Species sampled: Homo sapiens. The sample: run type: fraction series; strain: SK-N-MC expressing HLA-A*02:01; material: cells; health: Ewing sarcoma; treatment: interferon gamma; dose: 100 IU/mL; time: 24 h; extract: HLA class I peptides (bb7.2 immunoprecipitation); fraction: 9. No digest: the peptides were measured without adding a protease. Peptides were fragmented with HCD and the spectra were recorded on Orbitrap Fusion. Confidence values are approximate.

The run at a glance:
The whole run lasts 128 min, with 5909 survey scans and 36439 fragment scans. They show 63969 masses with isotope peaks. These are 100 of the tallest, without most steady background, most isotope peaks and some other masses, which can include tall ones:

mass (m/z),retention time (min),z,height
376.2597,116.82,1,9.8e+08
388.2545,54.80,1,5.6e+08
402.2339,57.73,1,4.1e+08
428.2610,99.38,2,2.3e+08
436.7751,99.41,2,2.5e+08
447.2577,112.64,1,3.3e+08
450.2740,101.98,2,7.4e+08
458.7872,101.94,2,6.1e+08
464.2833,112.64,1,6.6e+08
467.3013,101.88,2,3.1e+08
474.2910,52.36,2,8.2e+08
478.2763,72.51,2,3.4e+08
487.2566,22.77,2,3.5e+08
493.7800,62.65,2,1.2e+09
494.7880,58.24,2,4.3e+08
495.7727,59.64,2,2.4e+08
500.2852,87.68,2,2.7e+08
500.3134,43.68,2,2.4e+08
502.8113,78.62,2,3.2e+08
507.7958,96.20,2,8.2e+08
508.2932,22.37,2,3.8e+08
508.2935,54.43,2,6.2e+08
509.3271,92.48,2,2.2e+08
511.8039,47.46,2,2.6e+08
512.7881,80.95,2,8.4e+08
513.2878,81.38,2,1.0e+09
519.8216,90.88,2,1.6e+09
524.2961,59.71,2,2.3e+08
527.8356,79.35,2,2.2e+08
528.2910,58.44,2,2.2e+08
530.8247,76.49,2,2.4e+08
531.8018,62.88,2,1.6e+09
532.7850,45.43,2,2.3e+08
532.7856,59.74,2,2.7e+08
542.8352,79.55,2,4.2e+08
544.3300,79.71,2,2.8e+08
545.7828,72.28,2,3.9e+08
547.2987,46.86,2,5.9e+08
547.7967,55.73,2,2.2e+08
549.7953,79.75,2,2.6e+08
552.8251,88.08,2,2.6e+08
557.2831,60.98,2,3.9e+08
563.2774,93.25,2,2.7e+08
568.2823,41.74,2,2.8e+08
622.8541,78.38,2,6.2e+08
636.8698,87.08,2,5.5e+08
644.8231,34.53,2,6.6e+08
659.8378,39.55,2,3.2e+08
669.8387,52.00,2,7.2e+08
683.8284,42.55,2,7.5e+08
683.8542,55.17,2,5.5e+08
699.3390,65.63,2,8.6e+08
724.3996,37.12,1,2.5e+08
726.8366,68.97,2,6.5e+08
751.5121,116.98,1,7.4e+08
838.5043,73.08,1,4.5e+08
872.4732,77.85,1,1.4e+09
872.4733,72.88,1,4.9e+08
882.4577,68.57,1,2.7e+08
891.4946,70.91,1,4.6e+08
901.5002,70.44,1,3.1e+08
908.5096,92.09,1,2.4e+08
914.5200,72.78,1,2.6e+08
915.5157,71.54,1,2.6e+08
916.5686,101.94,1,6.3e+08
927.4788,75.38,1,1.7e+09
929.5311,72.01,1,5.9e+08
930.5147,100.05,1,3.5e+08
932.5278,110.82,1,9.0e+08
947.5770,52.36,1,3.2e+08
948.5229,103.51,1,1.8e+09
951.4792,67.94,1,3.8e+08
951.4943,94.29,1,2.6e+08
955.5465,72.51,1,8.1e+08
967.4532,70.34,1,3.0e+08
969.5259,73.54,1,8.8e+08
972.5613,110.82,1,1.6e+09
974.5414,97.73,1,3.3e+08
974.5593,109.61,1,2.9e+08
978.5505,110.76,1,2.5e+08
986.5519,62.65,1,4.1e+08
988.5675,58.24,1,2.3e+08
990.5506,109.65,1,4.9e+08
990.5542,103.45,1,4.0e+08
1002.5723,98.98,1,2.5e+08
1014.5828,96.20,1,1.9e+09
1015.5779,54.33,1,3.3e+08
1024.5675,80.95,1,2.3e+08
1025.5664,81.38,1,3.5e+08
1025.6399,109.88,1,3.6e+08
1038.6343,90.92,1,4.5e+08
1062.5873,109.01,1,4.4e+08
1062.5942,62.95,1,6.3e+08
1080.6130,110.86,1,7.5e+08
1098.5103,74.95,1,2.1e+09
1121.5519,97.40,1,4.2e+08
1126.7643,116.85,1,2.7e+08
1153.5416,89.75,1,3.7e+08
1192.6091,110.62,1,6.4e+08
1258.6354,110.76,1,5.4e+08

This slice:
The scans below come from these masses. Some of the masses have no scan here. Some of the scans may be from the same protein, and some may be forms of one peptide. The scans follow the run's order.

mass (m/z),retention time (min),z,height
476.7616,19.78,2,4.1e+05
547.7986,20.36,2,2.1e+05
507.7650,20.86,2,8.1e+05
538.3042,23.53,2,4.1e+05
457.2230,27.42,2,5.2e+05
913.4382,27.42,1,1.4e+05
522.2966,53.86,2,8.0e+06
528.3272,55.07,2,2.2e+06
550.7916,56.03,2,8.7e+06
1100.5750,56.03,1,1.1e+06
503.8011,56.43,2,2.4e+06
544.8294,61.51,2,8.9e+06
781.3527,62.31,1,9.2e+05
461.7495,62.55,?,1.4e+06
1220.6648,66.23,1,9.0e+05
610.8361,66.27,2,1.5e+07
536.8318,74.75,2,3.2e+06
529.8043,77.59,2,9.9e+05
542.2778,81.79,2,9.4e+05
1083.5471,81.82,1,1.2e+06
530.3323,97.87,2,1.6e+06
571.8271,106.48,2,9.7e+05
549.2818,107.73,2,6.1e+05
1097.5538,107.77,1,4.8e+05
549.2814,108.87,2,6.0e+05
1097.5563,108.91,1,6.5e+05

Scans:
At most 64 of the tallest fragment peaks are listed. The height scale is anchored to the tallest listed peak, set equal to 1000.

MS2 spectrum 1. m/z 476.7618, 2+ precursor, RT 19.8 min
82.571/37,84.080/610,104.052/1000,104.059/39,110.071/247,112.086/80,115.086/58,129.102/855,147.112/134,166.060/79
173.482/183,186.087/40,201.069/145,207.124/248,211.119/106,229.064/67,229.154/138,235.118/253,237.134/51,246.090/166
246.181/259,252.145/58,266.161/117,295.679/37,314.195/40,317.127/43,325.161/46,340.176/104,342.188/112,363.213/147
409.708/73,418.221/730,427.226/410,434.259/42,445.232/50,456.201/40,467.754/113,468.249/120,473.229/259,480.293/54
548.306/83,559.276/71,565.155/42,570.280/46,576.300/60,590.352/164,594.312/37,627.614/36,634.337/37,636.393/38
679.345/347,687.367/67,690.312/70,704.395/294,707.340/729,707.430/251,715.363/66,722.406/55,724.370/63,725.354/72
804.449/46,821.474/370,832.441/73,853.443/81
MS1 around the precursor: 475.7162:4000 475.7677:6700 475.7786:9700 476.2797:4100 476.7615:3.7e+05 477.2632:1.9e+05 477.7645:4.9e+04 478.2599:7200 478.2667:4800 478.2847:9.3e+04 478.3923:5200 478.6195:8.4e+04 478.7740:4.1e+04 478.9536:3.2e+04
Call: MNARPHKV (confident)
What each peak is: [(246.181, "y2"), (480.293, "y4"), (636.393, "y5"), (707.430, "y6"), (821.474, "y7"), (246.090, "b2"), (317.127, "b3"), (473.229, "b4"), (570.280, "b5"), (707.340, "b6"), (418.221, "b7²⁺"), (229.154, "y2-NH3"), (804.449, "y7-NH3"), (229.064, "b2-NH3"), (456.201, "b4-NH3"), (690.312, "b6-NH3"), (409.708, "b7-NH3²⁺"), (445.232, "a4"), (679.345, "a6"), (467.754, "precursor-H2O²⁺"), (468.249, "precursor-NH3²⁺"), (186.087, "int NA"), (207.124, "int PH-CO"), (235.118, "int PH"), (266.161, "int HK"), (342.188, "int NAR"), (363.213, "int PHK"), (84.080, "imm. K-NH3"), (104.052, "imm. M"), (110.071, "imm. H"), (112.086, "imm. R-NH3")]

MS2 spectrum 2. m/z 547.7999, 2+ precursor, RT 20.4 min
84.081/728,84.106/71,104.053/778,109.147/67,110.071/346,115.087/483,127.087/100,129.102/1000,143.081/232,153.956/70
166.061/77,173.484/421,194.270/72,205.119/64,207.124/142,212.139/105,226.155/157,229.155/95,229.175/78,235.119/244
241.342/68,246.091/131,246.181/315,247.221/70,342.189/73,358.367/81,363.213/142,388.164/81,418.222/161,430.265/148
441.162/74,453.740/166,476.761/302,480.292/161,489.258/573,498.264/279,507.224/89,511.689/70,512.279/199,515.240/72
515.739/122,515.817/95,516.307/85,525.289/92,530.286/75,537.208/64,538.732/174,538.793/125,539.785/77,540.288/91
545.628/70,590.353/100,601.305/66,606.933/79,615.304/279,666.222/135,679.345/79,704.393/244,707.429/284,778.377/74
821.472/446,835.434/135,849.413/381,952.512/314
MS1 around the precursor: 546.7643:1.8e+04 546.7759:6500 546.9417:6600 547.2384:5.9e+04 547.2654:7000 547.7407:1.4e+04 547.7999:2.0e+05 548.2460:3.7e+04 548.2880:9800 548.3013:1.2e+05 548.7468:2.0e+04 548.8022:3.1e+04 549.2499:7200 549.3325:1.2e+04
Compared with scan 1, this peptide measures about 142.08 Da heavier. Shared peaks include scan 1's y2, y4, y6 and y7. Moved by the same mass, divided by the ion's charge: scan 1's b2 to 388.164 (b4 here), b4 to 615.304 (b6 here), b6 to 849.413 (b8 here), b7²⁺ to 489.258 (b9²⁺ here).
Call: AAMNARPHKV (confident)
What each peak is: [(246.181, "y2"), (480.292, "y4"), (707.429, "y6"), (821.472, "y7"), (952.512, "y8"), (476.761, "y8²⁺"), (512.279, "y9²⁺"), (143.081, "b2"), (388.164, "b4"), (615.304, "b6"), (849.413, "b8"), (489.258, "b9²⁺"), (229.155, "y2-NH3"), (115.087, "a2"), (538.793, "precursor-H2O²⁺"), (207.124, "int PH-CO"), (235.119, "int PH"), (246.091, "int MN"), (342.189, "int NAR"), (363.213, "int PHK"), (84.081, "imm. K-NH3"), (104.053, "imm. M"), (110.071, "imm. H")]

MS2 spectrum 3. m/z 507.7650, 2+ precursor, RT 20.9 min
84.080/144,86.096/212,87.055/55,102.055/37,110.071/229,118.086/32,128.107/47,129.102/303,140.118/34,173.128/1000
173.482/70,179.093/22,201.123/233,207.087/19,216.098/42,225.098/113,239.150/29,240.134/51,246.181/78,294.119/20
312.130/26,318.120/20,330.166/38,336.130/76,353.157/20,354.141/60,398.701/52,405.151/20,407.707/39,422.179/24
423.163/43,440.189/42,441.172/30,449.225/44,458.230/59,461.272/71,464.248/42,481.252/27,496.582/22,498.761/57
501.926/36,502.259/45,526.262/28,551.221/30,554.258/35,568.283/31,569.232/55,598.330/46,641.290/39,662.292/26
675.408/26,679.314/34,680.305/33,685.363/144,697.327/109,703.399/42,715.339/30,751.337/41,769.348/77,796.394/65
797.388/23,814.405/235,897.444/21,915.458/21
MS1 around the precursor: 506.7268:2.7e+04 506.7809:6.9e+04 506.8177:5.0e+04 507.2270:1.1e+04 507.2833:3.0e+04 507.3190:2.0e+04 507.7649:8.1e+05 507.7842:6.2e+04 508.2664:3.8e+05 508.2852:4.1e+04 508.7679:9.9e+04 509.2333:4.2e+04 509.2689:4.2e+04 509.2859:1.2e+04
Call: SLESHSQKV (confident)
What each peak is: [(118.086, "y1"), (246.181, "y2"), (461.272, "y4"), (598.330, "y5"), (685.363, "y6"), (814.405, "y7"), (407.707, "y7²⁺"), (464.248, "y8²⁺"), (201.123, "b2"), (330.166, "b3"), (554.258, "b5"), (641.290, "b6"), (769.348, "b7"), (897.444, "b8"), (449.225, "b8²⁺"), (796.394, "y7-H2O"), (398.701, "y7-H2O²⁺"), (751.337, "b7-H2O"), (173.128, "a2"), (526.262, "a5"), (498.761, "precursor-H2O²⁺"), (207.087, "int SH-H2O"), (216.098, "int SQ"), (225.098, "int SH"), (294.119, "int SHS-H2O"), (312.130, "int SHS"), (336.130, "int ESH-H2O"), (353.157, "int HSQ"), (354.141, "int ESH"), (440.189, "int SHSQ"), (441.172, "int ESHS"), (481.252, "int HSQK"), (84.080, "imm. K-NH3"), (86.096, "imm. L/I"), (102.055, "imm. E"), (110.071, "imm. H")]

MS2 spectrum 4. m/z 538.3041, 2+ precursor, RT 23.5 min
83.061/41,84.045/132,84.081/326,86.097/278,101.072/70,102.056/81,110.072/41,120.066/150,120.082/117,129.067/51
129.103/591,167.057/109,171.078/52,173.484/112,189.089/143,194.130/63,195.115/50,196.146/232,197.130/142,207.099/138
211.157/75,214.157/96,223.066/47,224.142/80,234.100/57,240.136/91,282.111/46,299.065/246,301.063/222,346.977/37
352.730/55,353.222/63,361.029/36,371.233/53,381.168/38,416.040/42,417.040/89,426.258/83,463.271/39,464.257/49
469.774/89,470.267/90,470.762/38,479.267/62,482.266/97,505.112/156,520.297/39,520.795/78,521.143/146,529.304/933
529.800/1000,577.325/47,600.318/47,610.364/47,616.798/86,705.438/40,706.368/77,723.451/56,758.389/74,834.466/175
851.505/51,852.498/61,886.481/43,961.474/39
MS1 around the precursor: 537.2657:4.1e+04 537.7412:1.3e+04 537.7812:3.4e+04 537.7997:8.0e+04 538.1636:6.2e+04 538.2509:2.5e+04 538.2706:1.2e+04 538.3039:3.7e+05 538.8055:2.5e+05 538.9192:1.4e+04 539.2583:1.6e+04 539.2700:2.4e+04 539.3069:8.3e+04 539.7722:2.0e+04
Call: QLKEKIEST (confident)
What each peak is: [(120.066, "y1"), (207.099, "y2"), (577.325, "y5"), (706.368, "y6"), (834.466, "y7"), (102.056, "y1-H2O"), (189.089, "y2-H2O"), (224.142, "b2-H2O"), (353.222, "b3-NH3"), (482.266, "b4-NH3"), (610.364, "b5-NH3"), (723.451, "b6-NH3"), (851.505, "b7-H2O"), (852.498, "b7-NH3"), (426.258, "b7-H2O²⁺"), (469.774, "b8-H2O²⁺"), (470.267, "b8-NH3²⁺"), (101.072, "a1"), (214.157, "a2"), (529.304, "precursor-H2O²⁺"), (529.800, "precursor-NH3²⁺"), (371.233, "int LKE"), (84.045, "imm. E-H2O"), (84.081, "imm. K-NH3"), (86.097, "imm. L/I")]

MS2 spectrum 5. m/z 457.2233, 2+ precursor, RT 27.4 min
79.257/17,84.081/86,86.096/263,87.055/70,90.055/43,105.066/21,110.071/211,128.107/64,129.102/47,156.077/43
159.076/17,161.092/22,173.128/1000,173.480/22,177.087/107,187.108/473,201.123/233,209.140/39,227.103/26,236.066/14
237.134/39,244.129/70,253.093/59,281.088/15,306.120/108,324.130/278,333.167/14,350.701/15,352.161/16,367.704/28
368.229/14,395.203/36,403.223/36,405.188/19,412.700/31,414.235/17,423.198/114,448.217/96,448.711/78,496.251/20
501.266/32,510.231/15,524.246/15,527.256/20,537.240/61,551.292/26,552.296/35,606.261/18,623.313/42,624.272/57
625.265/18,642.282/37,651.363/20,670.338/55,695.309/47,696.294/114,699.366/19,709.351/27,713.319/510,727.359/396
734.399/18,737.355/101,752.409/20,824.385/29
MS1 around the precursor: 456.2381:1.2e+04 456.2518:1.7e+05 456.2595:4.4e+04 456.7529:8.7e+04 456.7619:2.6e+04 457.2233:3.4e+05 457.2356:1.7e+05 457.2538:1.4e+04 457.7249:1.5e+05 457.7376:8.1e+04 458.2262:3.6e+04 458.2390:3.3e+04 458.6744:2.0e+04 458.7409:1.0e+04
Call: SIADHVNSA (confident)
What each peak is: [(90.055, "y1"), (177.087, "y2"), (527.256, "y5"), (642.282, "y6"), (713.319, "y7"), (201.123, "b2"), (524.246, "b5"), (623.313, "b6"), (737.355, "b7"), (824.385, "b8"), (412.700, "b8²⁺"), (159.076, "y2-H2O"), (510.231, "y5-NH3"), (624.272, "y6-H2O"), (695.309, "y7-H2O"), (696.294, "y7-NH3"), (405.188, "y8-NH3²⁺"), (173.128, "a2"), (496.251, "a5"), (448.217, "precursor-H2O²⁺"), (448.711, "precursor-NH3²⁺"), (209.140, "int HV-CO"), (237.134, "int HV"), (253.093, "int DH"), (324.130, "int ADH"), (352.161, "int DHV"), (423.198, "int ADHV"), (86.096, "imm. L/I"), (87.055, "imm. N"), (110.071, "imm. H")]

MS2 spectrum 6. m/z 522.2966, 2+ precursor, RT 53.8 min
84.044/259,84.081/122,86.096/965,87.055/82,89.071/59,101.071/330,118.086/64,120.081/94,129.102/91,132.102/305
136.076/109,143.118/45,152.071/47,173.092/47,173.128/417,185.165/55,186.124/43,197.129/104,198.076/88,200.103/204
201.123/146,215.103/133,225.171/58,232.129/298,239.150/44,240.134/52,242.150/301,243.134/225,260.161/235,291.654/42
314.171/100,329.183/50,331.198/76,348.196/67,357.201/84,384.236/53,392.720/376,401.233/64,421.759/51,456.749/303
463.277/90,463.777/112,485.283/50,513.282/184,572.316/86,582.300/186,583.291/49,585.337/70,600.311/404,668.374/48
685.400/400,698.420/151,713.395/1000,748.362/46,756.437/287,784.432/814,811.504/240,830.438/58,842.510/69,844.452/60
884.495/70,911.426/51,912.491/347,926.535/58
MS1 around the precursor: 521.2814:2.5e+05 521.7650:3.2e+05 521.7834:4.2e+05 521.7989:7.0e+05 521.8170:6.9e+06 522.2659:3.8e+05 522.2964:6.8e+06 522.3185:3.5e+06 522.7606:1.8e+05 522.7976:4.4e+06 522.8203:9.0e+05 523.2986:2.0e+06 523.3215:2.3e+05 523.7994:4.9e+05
Call: RINESLAQL (confident)
What each peak is: [(132.102, "y1"), (260.161, "y2"), (331.198, "y3"), (384.236, "b3"), (513.282, "b4"), (600.311, "b5"), (713.395, "b6"), (357.201, "b6²⁺"), (784.432, "b7"), (392.720, "b7²⁺"), (912.491, "b8"), (456.749, "b8²⁺"), (242.150, "y2-H2O"), (243.134, "y2-NH3"), (314.171, "y3-NH3"), (582.300, "b5-H2O"), (291.654, "b5-H2O²⁺"), (348.196, "b6-H2O²⁺"), (485.283, "a4"), (572.316, "a5"), (685.400, "a6"), (756.437, "a7"), (884.495, "a8"), (173.128, "int SL-CO"), (200.103, "int AQ"), (201.123, "int SL"), (84.044, "imm. E-H2O"), (86.096, "imm. L/I"), (87.055, "imm. N"), (101.071, "imm. Q")]

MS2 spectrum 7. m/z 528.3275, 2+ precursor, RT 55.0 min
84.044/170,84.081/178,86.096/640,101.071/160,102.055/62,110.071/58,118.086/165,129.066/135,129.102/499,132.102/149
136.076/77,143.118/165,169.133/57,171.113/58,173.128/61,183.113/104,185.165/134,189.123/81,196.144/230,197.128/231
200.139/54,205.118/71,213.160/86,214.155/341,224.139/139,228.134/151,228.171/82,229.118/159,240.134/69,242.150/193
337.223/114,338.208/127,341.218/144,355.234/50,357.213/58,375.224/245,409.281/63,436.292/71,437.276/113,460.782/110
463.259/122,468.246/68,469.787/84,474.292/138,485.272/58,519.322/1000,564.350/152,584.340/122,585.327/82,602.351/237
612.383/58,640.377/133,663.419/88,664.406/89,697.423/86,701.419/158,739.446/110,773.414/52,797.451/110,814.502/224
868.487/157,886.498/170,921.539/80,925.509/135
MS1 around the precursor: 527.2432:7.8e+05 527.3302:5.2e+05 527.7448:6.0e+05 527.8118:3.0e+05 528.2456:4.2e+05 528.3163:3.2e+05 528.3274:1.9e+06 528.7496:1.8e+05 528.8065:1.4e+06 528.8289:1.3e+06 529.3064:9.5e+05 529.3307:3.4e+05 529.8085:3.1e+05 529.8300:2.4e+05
Call: QILVQVKEV (confident)
What each peak is: [(118.086, "y1"), (375.224, "y3"), (474.292, "y4"), (602.351, "y5"), (701.419, "y6"), (814.502, "y7"), (242.150, "b2"), (355.234, "b3"), (469.787, "b8²⁺"), (229.118, "y2-H2O"), (357.213, "y3-H2O"), (584.340, "y5-H2O"), (585.327, "y5-NH3"), (224.139, "b2-H2O"), (337.223, "b3-H2O"), (338.208, "b3-NH3"), (436.292, "b4-H2O"), (437.276, "b4-NH3"), (564.350, "b5-H2O"), (663.419, "b6-H2O"), (664.406, "b6-NH3"), (921.539, "b8-NH3"), (460.782, "b8-H2O²⁺"), (101.071, "a1"), (214.155, "a2"), (519.322, "precursor-H2O²⁺"), (185.165, "int LV-CO"), (200.139, "int VQ-CO"), (213.160, "int LV"), (228.134, "int VQ"), (228.171, "int VK"), (341.218, "int LVQ"), (485.272, "int QVKE"), (84.044, "imm. E-H2O"), (84.081, "imm. K-NH3"), (86.096, "imm. L/I"), (102.055, "imm. E")]

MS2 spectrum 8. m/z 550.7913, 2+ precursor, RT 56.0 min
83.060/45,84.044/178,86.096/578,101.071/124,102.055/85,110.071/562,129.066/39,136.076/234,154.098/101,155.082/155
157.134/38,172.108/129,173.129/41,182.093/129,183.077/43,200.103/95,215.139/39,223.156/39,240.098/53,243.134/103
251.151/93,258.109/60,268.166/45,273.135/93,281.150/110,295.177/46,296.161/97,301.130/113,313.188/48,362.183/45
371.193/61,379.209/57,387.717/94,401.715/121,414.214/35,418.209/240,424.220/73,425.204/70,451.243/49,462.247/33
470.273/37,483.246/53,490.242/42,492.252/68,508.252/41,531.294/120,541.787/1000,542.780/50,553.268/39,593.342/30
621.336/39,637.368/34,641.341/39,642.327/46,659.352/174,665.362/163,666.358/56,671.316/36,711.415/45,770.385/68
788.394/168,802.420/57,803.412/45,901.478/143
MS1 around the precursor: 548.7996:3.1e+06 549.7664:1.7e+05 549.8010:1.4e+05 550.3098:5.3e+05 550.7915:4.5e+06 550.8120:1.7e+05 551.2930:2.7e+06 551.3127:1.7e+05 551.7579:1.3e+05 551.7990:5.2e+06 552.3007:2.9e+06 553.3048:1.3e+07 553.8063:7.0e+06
Call: QALEQLHYV (confident)
What each peak is: [(281.150, "y2"), (418.209, "y3"), (531.294, "y4"), (659.352, "y5"), (788.394, "y6"), (901.478, "y7"), (451.243, "y7²⁺"), (200.103, "b2"), (313.188, "b3"), (492.252, "b8²⁺"), (642.327, "y5-NH3"), (770.385, "y6-H2O"), (182.093, "b2-H2O"), (183.077, "b2-NH3"), (295.177, "b3-H2O"), (296.161, "b3-NH3"), (424.220, "b4-H2O"), (425.204, "b4-NH3"), (553.268, "b5-NH3"), (665.362, "b6-H2O"), (802.420, "b7-H2O"), (803.412, "b7-NH3"), (401.715, "b7-H2O²⁺"), (483.246, "b8-H2O²⁺"), (101.071, "a1"), (172.108, "a2"), (541.787, "precursor-H2O²⁺"), (215.139, "int LE-CO"), (223.156, "int LH-CO"), (240.098, "int EQ-H2O"), (243.134, "int LE"), (251.151, "int LH"), (258.109, "int EQ"), (273.135, "int HY-CO"), (301.130, "int HY"), (371.193, "int LEQ"), (379.209, "int QLH"), (414.214, "int LHY"), (508.252, "int EQLH"), (84.044, "imm. E-H2O"), (86.096, "imm. L/I"), (102.055, "imm. E"), (110.071, "imm. H"), (136.076, "imm. Y")]

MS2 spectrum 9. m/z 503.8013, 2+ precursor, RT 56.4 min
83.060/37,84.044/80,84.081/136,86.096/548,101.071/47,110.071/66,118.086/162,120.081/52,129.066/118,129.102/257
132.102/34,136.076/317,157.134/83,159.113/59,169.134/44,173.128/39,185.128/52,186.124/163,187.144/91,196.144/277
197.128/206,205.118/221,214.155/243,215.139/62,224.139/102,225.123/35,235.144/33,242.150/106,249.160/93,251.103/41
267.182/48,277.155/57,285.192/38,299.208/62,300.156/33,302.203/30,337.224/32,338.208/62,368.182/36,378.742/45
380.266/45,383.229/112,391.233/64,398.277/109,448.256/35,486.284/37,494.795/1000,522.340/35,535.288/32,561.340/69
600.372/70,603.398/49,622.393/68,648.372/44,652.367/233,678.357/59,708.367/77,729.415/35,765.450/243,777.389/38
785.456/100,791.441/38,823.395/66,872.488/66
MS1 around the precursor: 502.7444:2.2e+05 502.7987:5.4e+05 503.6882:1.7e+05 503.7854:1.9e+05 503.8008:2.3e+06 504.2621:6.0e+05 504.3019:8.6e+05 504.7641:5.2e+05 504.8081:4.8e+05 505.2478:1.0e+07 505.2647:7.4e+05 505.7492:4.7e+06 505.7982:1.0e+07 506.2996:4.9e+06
Call: QILGKVYSV (confident)
What each peak is: [(118.086, "y1"), (205.118, "y2"), (368.182, "y3"), (652.367, "y6"), (765.450, "y7"), (383.229, "y7²⁺"), (242.150, "b2"), (224.139, "b2-H2O"), (225.123, "b2-NH3"), (337.224, "b3-H2O"), (338.208, "b3-NH3"), (522.340, "b5-H2O"), (622.393, "b6-NH3"), (785.456, "b7-NH3"), (872.488, "b8-NH3"), (101.071, "a1"), (214.155, "a2"), (494.795, "precursor-H2O²⁺"), (186.124, "int GK"), (251.103, "int YS"), (285.192, "int GKV"), (299.208, "int LGK"), (391.233, "int KVY"), (398.277, "int LGKV"), (448.256, "int GKVY"), (84.044, "imm. Q-NH3"), (84.081, "imm. K-NH3"), (86.096, "imm. L/I"), (136.076, "imm. Y")]

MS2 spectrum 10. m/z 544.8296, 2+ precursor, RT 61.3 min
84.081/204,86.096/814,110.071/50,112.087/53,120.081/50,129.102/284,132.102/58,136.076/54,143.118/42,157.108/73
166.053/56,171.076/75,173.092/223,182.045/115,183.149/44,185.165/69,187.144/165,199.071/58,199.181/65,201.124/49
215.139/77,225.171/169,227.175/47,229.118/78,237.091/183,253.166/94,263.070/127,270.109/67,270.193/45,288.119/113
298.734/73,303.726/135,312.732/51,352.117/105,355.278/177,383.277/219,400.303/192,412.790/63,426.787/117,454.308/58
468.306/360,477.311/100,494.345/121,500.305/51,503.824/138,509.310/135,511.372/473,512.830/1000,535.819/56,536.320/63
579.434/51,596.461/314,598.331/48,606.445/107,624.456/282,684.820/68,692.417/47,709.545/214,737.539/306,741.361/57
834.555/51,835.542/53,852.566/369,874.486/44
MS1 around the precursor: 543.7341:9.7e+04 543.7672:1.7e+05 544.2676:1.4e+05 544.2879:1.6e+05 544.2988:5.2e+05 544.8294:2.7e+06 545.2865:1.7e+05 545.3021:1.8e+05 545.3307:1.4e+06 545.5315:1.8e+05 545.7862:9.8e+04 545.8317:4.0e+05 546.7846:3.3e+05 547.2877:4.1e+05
Call: RLLKILDM[+15.9949]A (confident)
What each peak is: [(237.091, "y2"), (352.117, "y3"), (270.193, "b2"), (383.277, "b3"), (511.372, "b4"), (624.456, "b5"), (312.732, "b5²⁺"), (737.539, "b6"), (852.566, "b7"), (426.787, "b7²⁺"), (500.305, "b8²⁺"), (173.092, "y2-CH4SO"), (288.119, "y3-CH4SO"), (253.166, "b2-NH3"), (494.345, "b4-NH3"), (606.445, "b5-H2O"), (303.726, "b5-H2O²⁺"), (834.555, "b7-H2O"), (835.542, "b7-NH3"), (355.278, "a3"), (596.461, "a5"), (709.545, "a6"), (512.830, "precursor-CH4SO²⁺"), (535.819, "precursor-H2O²⁺"), (536.320, "precursor-NH3²⁺"), (199.181, "int LL-CO"), (201.124, "int LD-CO"), (227.175, "int LL"), (229.118, "int LD"), (263.070, "int DM[+15.9949]"), (84.081, "imm. K-NH3"), (86.096, "imm. L/I"), (112.087, "imm. R-NH3")]

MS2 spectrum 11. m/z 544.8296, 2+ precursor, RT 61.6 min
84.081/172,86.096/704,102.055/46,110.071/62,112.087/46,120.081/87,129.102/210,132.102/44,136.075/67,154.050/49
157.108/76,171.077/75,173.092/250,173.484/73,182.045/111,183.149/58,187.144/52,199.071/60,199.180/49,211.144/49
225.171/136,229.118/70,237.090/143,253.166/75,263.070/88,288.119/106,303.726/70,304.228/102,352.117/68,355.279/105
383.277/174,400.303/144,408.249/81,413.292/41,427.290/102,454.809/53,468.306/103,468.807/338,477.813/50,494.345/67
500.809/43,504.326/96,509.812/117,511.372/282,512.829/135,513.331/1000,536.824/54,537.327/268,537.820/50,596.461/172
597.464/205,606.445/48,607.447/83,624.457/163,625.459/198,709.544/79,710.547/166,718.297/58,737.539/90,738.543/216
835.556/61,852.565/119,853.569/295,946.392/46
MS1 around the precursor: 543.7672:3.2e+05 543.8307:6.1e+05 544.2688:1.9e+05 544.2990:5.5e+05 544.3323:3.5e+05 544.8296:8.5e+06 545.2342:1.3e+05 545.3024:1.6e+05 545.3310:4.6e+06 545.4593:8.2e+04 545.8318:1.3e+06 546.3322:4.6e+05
Same precursor as scan 10 and at about the same time. Recurring here: scan 10's b3, b4, b5, b6, b7, y2 and y3.
Call: RLLKILDM[+15.9949]A (confident)
What each peak is: [(237.090, "y2"), (352.117, "y3"), (383.277, "b3"), (511.372, "b4"), (624.457, "b5"), (737.539, "b6"), (852.565, "b7"), (173.092, "y2-CH4SO"), (288.119, "y3-CH4SO"), (253.166, "b2-NH3"), (494.345, "b4-NH3"), (606.445, "b5-H2O"), (303.726, "b5-H2O²⁺"), (355.279, "a3"), (596.461, "a5"), (709.544, "a6"), (512.829, "precursor-CH4SO²⁺"), (84.081, "imm. K-NH3"), (86.096, "imm. L/I"), (112.087, "imm. R-NH3")]

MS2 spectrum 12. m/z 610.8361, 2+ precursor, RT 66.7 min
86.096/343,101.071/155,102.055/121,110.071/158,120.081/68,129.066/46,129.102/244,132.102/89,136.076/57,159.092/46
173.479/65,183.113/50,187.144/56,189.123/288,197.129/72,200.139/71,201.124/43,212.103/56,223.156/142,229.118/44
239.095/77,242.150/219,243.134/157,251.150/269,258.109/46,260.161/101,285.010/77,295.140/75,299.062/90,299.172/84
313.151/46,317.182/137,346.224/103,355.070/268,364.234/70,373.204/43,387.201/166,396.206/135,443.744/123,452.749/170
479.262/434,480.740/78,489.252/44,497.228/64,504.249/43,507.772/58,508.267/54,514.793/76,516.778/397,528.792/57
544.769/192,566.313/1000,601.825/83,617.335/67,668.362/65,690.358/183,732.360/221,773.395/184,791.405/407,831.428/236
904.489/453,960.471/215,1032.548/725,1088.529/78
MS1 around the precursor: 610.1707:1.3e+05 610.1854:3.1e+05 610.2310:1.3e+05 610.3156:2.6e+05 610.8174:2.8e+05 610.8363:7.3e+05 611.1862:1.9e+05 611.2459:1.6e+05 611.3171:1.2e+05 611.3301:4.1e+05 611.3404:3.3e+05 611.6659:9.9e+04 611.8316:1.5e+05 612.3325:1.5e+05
Call: HLIDPNTLQVA (confident)
What each peak is: [(189.123, "y2"), (317.182, "y3"), (251.150, "b2"), (364.234, "b3"), (479.262, "b4"), (690.358, "b6"), (791.405, "b7"), (396.206, "b7²⁺"), (904.489, "b8"), (452.749, "b8²⁺"), (1032.548, "b9"), (516.778, "b9²⁺"), (566.313, "b10²⁺"), (299.172, "y3-H2O"), (346.224, "b3-H2O"), (773.395, "b7-H2O"), (387.201, "b7-H2O²⁺"), (443.744, "b8-H2O²⁺"), (507.772, "b9-H2O²⁺"), (508.267, "b9-NH3²⁺"), (223.156, "a2"), (601.825, "precursor-H2O²⁺"), (201.124, "int ID-CO"), (212.103, "int PN"), (229.118, "int ID"), (242.150, "int LQ"), (295.140, "int PNT-H2O"), (313.151, "int PNT"), (86.096, "imm. L/I"), (101.071, "imm. Q"), (110.071, "imm. H")]

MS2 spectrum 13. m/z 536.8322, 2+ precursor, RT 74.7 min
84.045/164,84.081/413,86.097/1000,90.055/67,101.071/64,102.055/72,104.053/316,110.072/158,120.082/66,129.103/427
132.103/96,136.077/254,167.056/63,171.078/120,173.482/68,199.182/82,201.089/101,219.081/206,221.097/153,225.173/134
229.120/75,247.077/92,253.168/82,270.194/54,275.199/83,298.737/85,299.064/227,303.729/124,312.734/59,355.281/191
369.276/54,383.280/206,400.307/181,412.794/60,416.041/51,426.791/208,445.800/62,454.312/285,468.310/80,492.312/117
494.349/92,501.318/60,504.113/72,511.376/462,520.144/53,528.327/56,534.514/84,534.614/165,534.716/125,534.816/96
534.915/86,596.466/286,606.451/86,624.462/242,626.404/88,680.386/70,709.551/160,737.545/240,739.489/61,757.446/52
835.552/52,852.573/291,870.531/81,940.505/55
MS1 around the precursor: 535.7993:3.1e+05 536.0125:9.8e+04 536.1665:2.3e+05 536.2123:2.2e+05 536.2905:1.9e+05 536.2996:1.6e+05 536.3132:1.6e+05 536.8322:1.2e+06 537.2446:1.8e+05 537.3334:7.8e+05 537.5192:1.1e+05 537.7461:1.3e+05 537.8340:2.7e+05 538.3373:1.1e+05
Against scan 10, the neutral mass is about 15.99 Da lighter. Shared peaks include scan 10's b2, b3, b4, b5, b5²⁺, b6, b7 and b7²⁺. Moved by the same mass, divided by the ion's charge: scan 10's b8²⁺ to 492.312, y2 to 221.097.
Call: RLLKILDMA (confident)
What each peak is: [(90.055, "y1"), (221.097, "y2"), (270.194, "b2"), (383.280, "b3"), (511.376, "b4"), (624.462, "b5"), (312.734, "b5²⁺"), (737.545, "b6"), (369.276, "b6²⁺"), (852.573, "b7"), (426.791, "b7²⁺"), (492.312, "b8²⁺"), (253.168, "b2-NH3"), (494.349, "b4-NH3"), (606.451, "b5-H2O"), (303.729, "b5-H2O²⁺"), (835.552, "b7-NH3"), (355.281, "a3"), (596.466, "a5"), (709.551, "a6"), (528.327, "precursor-NH3²⁺"), (219.081, "int DM-CO"), (229.120, "int LD"), (247.077, "int DM"), (84.081, "imm. K-NH3"), (86.097, "imm. L/I"), (104.053, "imm. M")]

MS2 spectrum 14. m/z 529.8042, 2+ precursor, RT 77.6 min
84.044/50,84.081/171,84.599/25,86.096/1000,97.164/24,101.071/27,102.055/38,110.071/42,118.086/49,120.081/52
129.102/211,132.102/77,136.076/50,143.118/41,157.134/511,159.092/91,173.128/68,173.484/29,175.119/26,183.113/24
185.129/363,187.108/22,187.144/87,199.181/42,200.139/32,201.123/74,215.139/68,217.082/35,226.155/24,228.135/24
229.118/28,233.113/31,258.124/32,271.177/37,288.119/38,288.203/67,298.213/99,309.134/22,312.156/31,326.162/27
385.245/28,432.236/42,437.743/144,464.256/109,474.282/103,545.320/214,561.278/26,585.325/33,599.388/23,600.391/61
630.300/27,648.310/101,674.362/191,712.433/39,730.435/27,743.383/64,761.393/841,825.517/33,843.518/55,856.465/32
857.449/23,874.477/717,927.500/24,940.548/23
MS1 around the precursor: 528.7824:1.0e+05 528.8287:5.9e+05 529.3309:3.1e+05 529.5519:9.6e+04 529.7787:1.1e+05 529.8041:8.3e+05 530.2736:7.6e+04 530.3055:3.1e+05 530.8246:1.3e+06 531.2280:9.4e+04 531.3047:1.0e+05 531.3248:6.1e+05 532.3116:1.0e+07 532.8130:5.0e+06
Call: AIISEAWRL (confident)
What each peak is: [(132.102, "y1"), (288.203, "y2"), (474.282, "y3"), (545.320, "y4"), (674.362, "y5"), (761.393, "y6"), (874.477, "y7"), (437.743, "y7²⁺"), (185.129, "b2"), (298.213, "b3"), (385.245, "b4"), (585.325, "b6"), (927.500, "b8"), (464.256, "b8²⁺"), (271.177, "y2-NH3"), (743.383, "y6-H2O"), (856.465, "y7-H2O"), (857.449, "y7-NH3"), (157.134, "a2"), (173.128, "int IS-CO"), (183.113, "int IS-H2O"), (201.123, "int IS"), (217.082, "int SE"), (258.124, "int AW"), (288.119, "int SEA"), (84.044, "imm. E-H2O"), (86.096, "imm. L/I"), (102.055, "imm. E"), (159.092, "imm. W")]

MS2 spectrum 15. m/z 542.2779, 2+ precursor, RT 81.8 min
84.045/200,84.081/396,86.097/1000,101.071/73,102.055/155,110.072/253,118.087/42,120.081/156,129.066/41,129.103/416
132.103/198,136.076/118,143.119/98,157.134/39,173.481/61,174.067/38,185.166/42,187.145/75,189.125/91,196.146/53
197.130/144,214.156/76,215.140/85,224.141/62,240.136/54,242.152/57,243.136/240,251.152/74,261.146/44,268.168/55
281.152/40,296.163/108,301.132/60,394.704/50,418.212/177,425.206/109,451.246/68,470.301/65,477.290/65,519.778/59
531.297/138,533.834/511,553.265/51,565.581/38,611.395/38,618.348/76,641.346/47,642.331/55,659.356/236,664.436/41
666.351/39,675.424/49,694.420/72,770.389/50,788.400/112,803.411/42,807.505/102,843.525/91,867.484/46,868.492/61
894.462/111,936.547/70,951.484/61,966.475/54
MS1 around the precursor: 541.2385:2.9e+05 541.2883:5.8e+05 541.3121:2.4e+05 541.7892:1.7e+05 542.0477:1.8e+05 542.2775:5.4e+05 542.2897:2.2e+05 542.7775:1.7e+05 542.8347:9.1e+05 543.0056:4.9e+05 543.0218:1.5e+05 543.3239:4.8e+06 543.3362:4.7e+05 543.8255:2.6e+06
Compared with scan 8, this peptide measures about 17.03 Da lighter. Recurring here: scan 8's y2, y3, y4, y5, y6 and y7²⁺. Shifted by that mass: scan 8's b3 to 296.163.
Call: [-17.0265]-QALEQLHYV (confident)
What each peak is: [(118.087, "y1"), (281.152, "y2"), (418.212, "y3"), (531.297, "y4"), (659.356, "y5"), (788.400, "y6"), (394.704, "y6²⁺"), (451.246, "y7²⁺"), (296.163, "b3"), (425.206, "b4"), (553.265, "b5"), (666.351, "b6"), (803.411, "b7"), (966.475, "b8"), (642.331, "y5-NH3"), (770.389, "y6-H2O"), (84.045, "a1"), (268.168, "a3"), (214.156, "int QL-CO"), (215.140, "int LE-CO"), (242.152, "int QL"), (243.136, "int LE"), (251.152, "int LH"), (301.132, "int HY"), (86.097, "imm. L/I"), (101.071, "imm. Q"), (102.055, "imm. E"), (110.072, "imm. H"), (136.076, "imm. Y")]

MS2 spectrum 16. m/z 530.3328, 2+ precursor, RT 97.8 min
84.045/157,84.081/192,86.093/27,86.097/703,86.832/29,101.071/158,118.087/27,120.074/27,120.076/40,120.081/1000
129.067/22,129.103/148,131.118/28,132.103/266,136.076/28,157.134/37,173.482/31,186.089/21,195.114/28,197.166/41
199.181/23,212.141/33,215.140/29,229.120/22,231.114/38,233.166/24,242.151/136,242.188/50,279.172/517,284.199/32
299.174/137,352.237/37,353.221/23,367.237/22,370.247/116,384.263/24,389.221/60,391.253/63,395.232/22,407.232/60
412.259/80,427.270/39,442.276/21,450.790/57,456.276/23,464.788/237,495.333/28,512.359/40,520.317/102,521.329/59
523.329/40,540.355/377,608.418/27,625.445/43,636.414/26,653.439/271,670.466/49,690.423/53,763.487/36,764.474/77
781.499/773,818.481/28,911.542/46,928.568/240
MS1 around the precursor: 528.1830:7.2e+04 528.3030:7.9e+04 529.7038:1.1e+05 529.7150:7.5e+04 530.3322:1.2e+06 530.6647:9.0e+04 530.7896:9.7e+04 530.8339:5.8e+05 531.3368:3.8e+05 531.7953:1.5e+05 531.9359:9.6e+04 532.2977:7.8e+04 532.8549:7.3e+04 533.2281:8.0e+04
Call: KLQGLLQFL (confident)
What each peak is: [(132.103, "y1"), (279.172, "y2"), (407.232, "y3"), (520.317, "y4"), (690.423, "y6"), (818.481, "y7"), (242.188, "b2"), (370.247, "b3"), (427.270, "b4"), (540.355, "b5"), (653.439, "b6"), (781.499, "b7"), (391.253, "b7²⁺"), (928.568, "b8"), (464.788, "b8²⁺"), (389.221, "y3-H2O"), (352.237, "b3-H2O"), (353.221, "b3-NH3"), (523.329, "b5-NH3"), (636.414, "b6-NH3"), (763.487, "b7-H2O"), (764.474, "b7-NH3"), (911.542, "b8-NH3"), (456.276, "b8-NH3²⁺"), (512.359, "a5"), (625.445, "a6"), (521.329, "precursor-H2O²⁺"), (186.089, "int QG"), (242.151, "int LQ"), (284.199, "int GLL"), (299.174, "int LQG"), (412.259, "int LQGL"), (84.045, "imm. Q-NH3"), (84.081, "imm. K-NH3"), (86.097, "imm. L/I"), (101.071, "imm. Q"), (120.081, "imm. F")]

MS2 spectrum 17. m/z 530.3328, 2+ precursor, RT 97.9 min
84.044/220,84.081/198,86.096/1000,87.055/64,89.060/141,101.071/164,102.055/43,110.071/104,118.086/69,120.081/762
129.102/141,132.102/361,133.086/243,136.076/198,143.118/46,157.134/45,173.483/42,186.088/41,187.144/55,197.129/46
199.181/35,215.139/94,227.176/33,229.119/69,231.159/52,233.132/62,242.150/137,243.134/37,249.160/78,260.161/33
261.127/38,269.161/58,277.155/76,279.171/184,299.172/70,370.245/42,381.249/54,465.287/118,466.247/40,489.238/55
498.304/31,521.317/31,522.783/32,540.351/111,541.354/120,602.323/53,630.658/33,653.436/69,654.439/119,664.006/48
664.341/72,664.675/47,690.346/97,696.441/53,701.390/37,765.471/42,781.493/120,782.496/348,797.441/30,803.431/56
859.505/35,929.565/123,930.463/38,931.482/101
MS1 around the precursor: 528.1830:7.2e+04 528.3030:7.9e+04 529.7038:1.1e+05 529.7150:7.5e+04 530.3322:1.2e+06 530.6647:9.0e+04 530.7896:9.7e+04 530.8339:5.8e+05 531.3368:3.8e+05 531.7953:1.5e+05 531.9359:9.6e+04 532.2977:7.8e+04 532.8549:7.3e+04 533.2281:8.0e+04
Call: KLQLGLQFL (tentative); or KLQGLLQFL (doubtful)
What each peak is (top candidate): [(132.102, "y1"), (279.171, "y2"), (370.245, "b3"), (540.351, "b5"), (653.436, "b6"), (781.493, "b7"), (299.172, "int QLG"), (84.044, "imm. Q-NH3"), (84.081, "imm. K-NH3"), (86.096, "imm. L/I"), (101.071, "imm. Q"), (120.081, "imm. F")]

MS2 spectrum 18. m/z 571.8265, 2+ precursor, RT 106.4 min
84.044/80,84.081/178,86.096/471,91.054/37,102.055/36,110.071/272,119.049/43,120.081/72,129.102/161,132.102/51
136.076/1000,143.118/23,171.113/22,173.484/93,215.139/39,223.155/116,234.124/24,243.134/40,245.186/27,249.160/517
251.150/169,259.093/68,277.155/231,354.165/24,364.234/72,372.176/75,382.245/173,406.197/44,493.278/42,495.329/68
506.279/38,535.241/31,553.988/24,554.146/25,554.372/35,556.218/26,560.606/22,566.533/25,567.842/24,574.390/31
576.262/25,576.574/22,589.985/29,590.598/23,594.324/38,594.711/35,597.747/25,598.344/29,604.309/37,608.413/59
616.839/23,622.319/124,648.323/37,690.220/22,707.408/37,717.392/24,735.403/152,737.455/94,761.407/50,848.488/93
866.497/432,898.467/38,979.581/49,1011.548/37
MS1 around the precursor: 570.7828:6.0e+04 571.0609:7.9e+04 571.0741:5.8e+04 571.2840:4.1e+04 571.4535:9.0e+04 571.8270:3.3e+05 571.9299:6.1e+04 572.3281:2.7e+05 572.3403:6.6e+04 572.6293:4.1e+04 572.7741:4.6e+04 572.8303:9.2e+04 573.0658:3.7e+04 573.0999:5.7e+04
Call: YLEELLHIL (confident)
What each peak is: [(132.102, "y1"), (245.186, "y2"), (382.245, "y3"), (495.329, "y4"), (608.413, "y5"), (737.455, "y6"), (866.497, "y7"), (979.581, "y8"), (277.155, "b2"), (406.197, "b3"), (535.241, "b4"), (648.323, "b5"), (761.407, "b6"), (898.467, "b7"), (1011.548, "b8"), (506.279, "b8²⁺"), (364.234, "y3-H2O"), (848.488, "y7-H2O"), (249.160, "a2"), (215.139, "int LE-CO"), (223.155, "int LH-CO"), (243.134, "int LE"), (251.150, "int LH"), (259.093, "int EE"), (354.165, "int LEE-H2O"), (372.176, "int LEE"), (493.278, "int ELLH"), (84.044, "imm. E-H2O"), (86.096, "imm. L/I"), (102.055, "imm. E"), (110.071, "imm. H"), (136.076, "imm. Y")]

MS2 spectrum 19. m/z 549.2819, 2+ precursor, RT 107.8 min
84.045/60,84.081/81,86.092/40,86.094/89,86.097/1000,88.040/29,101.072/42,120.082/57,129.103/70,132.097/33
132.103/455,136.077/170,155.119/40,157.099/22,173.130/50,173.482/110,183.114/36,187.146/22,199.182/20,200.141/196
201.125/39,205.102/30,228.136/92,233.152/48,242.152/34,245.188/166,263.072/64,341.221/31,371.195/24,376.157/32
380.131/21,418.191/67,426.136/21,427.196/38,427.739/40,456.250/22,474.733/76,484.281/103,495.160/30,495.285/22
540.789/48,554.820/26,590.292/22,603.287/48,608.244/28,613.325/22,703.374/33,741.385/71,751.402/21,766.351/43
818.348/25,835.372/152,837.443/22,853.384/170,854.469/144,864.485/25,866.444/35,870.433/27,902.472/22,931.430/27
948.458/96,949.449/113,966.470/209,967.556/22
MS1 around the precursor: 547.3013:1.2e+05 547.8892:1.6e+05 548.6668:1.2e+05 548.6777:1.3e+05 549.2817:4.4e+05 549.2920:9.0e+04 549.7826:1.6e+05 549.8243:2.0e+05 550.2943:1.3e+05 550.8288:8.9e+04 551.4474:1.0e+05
Call: NLLDM[+15.9949]YSLL (confident)
What each peak is: [(132.103, "y1"), (245.188, "y2"), (495.285, "y4"), (870.433, "y7"), (228.136, "b2"), (341.221, "b3"), (456.250, "b4"), (603.287, "b5"), (766.351, "b6"), (853.384, "b7"), (966.470, "b8"), (835.372, "b7-H2O"), (902.472, "b8-CH4SO"), (948.458, "b8-H2O"), (949.449, "b8-NH3"), (200.141, "a2"), (173.130, "int SL-CO"), (183.114, "int SL-H2O"), (201.125, "int SL"), (263.072, "int DM[+15.9949]"), (376.157, "int LDM[+15.9949]"), (426.136, "int DM[+15.9949]Y"), (86.097, "imm. L/I"), (88.040, "imm. D"), (136.077, "imm. Y")]

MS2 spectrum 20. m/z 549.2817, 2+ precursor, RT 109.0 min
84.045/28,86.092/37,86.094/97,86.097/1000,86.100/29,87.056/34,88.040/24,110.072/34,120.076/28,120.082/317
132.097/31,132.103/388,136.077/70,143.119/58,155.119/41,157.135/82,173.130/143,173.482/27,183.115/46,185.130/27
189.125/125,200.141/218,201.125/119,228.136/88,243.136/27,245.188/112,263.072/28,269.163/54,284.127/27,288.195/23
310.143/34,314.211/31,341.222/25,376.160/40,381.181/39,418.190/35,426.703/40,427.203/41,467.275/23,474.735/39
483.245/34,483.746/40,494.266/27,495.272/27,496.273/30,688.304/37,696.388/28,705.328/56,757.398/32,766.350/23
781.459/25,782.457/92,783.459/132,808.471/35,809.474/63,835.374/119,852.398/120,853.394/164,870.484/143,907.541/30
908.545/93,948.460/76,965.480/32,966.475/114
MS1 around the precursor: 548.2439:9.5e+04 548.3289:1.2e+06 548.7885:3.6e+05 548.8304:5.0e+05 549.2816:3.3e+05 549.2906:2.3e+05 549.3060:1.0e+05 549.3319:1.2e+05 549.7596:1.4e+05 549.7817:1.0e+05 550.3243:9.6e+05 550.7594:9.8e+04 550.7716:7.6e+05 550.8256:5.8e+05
The same precursor as scan 19. The peaks in common include scan 19's b2, b3, b6, b7, b8, y1 and y2.
Call: NLLDM[+15.9949]YSLL (confident)
What each peak is: [(132.103, "y1"), (245.188, "y2"), (228.136, "b2"), (341.222, "b3"), (766.350, "b6"), (853.394, "b7"), (966.475, "b8"), (314.211, "y3-H2O"), (835.374, "b7-H2O"), (948.460, "b8-H2O"), (87.056, "a1"), (200.141, "a2"), (173.130, "int SL-CO"), (183.115, "int SL-H2O"), (201.125, "int SL"), (263.072, "int DM[+15.9949]"), (376.160, "int LDM[+15.9949]"), (86.097, "imm. L/I"), (88.040, "imm. D"), (136.077, "imm. Y")]

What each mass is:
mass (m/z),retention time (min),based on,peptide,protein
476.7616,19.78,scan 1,MNARPHKV,HNRNPA1 (or a close relative)
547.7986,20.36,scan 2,AAMNARPHKV,HNRNPA1 (or a close relative)
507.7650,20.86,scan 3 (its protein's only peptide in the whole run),SLESHSQKV,GPATCH8 (rests on one peptide)
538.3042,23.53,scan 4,QLKEKIEST,GBP4
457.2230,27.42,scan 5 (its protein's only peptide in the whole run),SIADHVNSA,STX17 (rests on one peptide)
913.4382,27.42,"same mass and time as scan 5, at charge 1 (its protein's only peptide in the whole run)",SIADHVNSA,STX17 (rests on one peptide)
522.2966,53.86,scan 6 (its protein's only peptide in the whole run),RINESLAQL,HES4 (rests on one peptide)
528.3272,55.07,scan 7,QILVQVKEV,PPP5C
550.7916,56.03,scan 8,QALEQLHYV,GBP4 (or a close relative)
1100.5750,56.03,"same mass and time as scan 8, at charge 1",QALEQLHYV,GBP4 (or a close relative)
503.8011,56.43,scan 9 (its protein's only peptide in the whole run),QILGKVYSV,DNAJC9 (rests on one peptide)
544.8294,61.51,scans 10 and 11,RLLKILDM[+15.9949]A,GBP4
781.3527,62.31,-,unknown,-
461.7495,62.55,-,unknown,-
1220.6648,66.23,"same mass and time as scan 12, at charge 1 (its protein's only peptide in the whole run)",HLIDPNTLQVA,NMD3 (rests on one peptide)
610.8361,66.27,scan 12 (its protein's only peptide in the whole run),HLIDPNTLQVA,NMD3 (rests on one peptide)
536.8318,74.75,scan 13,RLLKILDMA,GBP4
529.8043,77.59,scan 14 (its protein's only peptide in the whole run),AIISEAWRL,CRYL1 (rests on one peptide)
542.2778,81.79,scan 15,[-17.0265]-QALEQLHYV,GBP4 (or a close relative)
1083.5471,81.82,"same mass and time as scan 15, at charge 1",[-17.0265]-QALEQLHYV,GBP4 (or a close relative)
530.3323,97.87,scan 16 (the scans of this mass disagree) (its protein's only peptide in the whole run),KLQGLLQFL,METTL25 (rests on one peptide)
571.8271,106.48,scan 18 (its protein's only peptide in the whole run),YLEELLHIL,NCKIPSD (rests on one peptide)
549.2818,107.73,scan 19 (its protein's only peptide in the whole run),NLLDM[+15.9949]YSLL,TTF2 (rests on one peptide)
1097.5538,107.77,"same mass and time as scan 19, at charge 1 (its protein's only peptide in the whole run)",NLLDM[+15.9949]YSLL,TTF2 (rests on one peptide)
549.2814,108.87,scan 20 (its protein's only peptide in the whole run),NLLDM[+15.9949]YSLL,TTF2 (rests on one peptide)
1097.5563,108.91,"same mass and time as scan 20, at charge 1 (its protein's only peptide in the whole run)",NLLDM[+15.9949]YSLL,TTF2 (rests on one peptide)

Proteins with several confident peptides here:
- Scans 1 and 2: 2 peptides of Heterogeneous nuclear ribonucleoprotein A1 (HNRNPA1, P09651). These scans cover residues 70-79 of its 372 residues. Each could also come from a close relative.
- Scans 4, 8, 10, 11, 13 and 15: 3 peptides of Guanylate-binding protein 4 (GBP4, Q96PP9). These scans cover residues 152-160, 592-600 and 606-614 of its 640 residues. 1 of the peptides could also come from a close relative.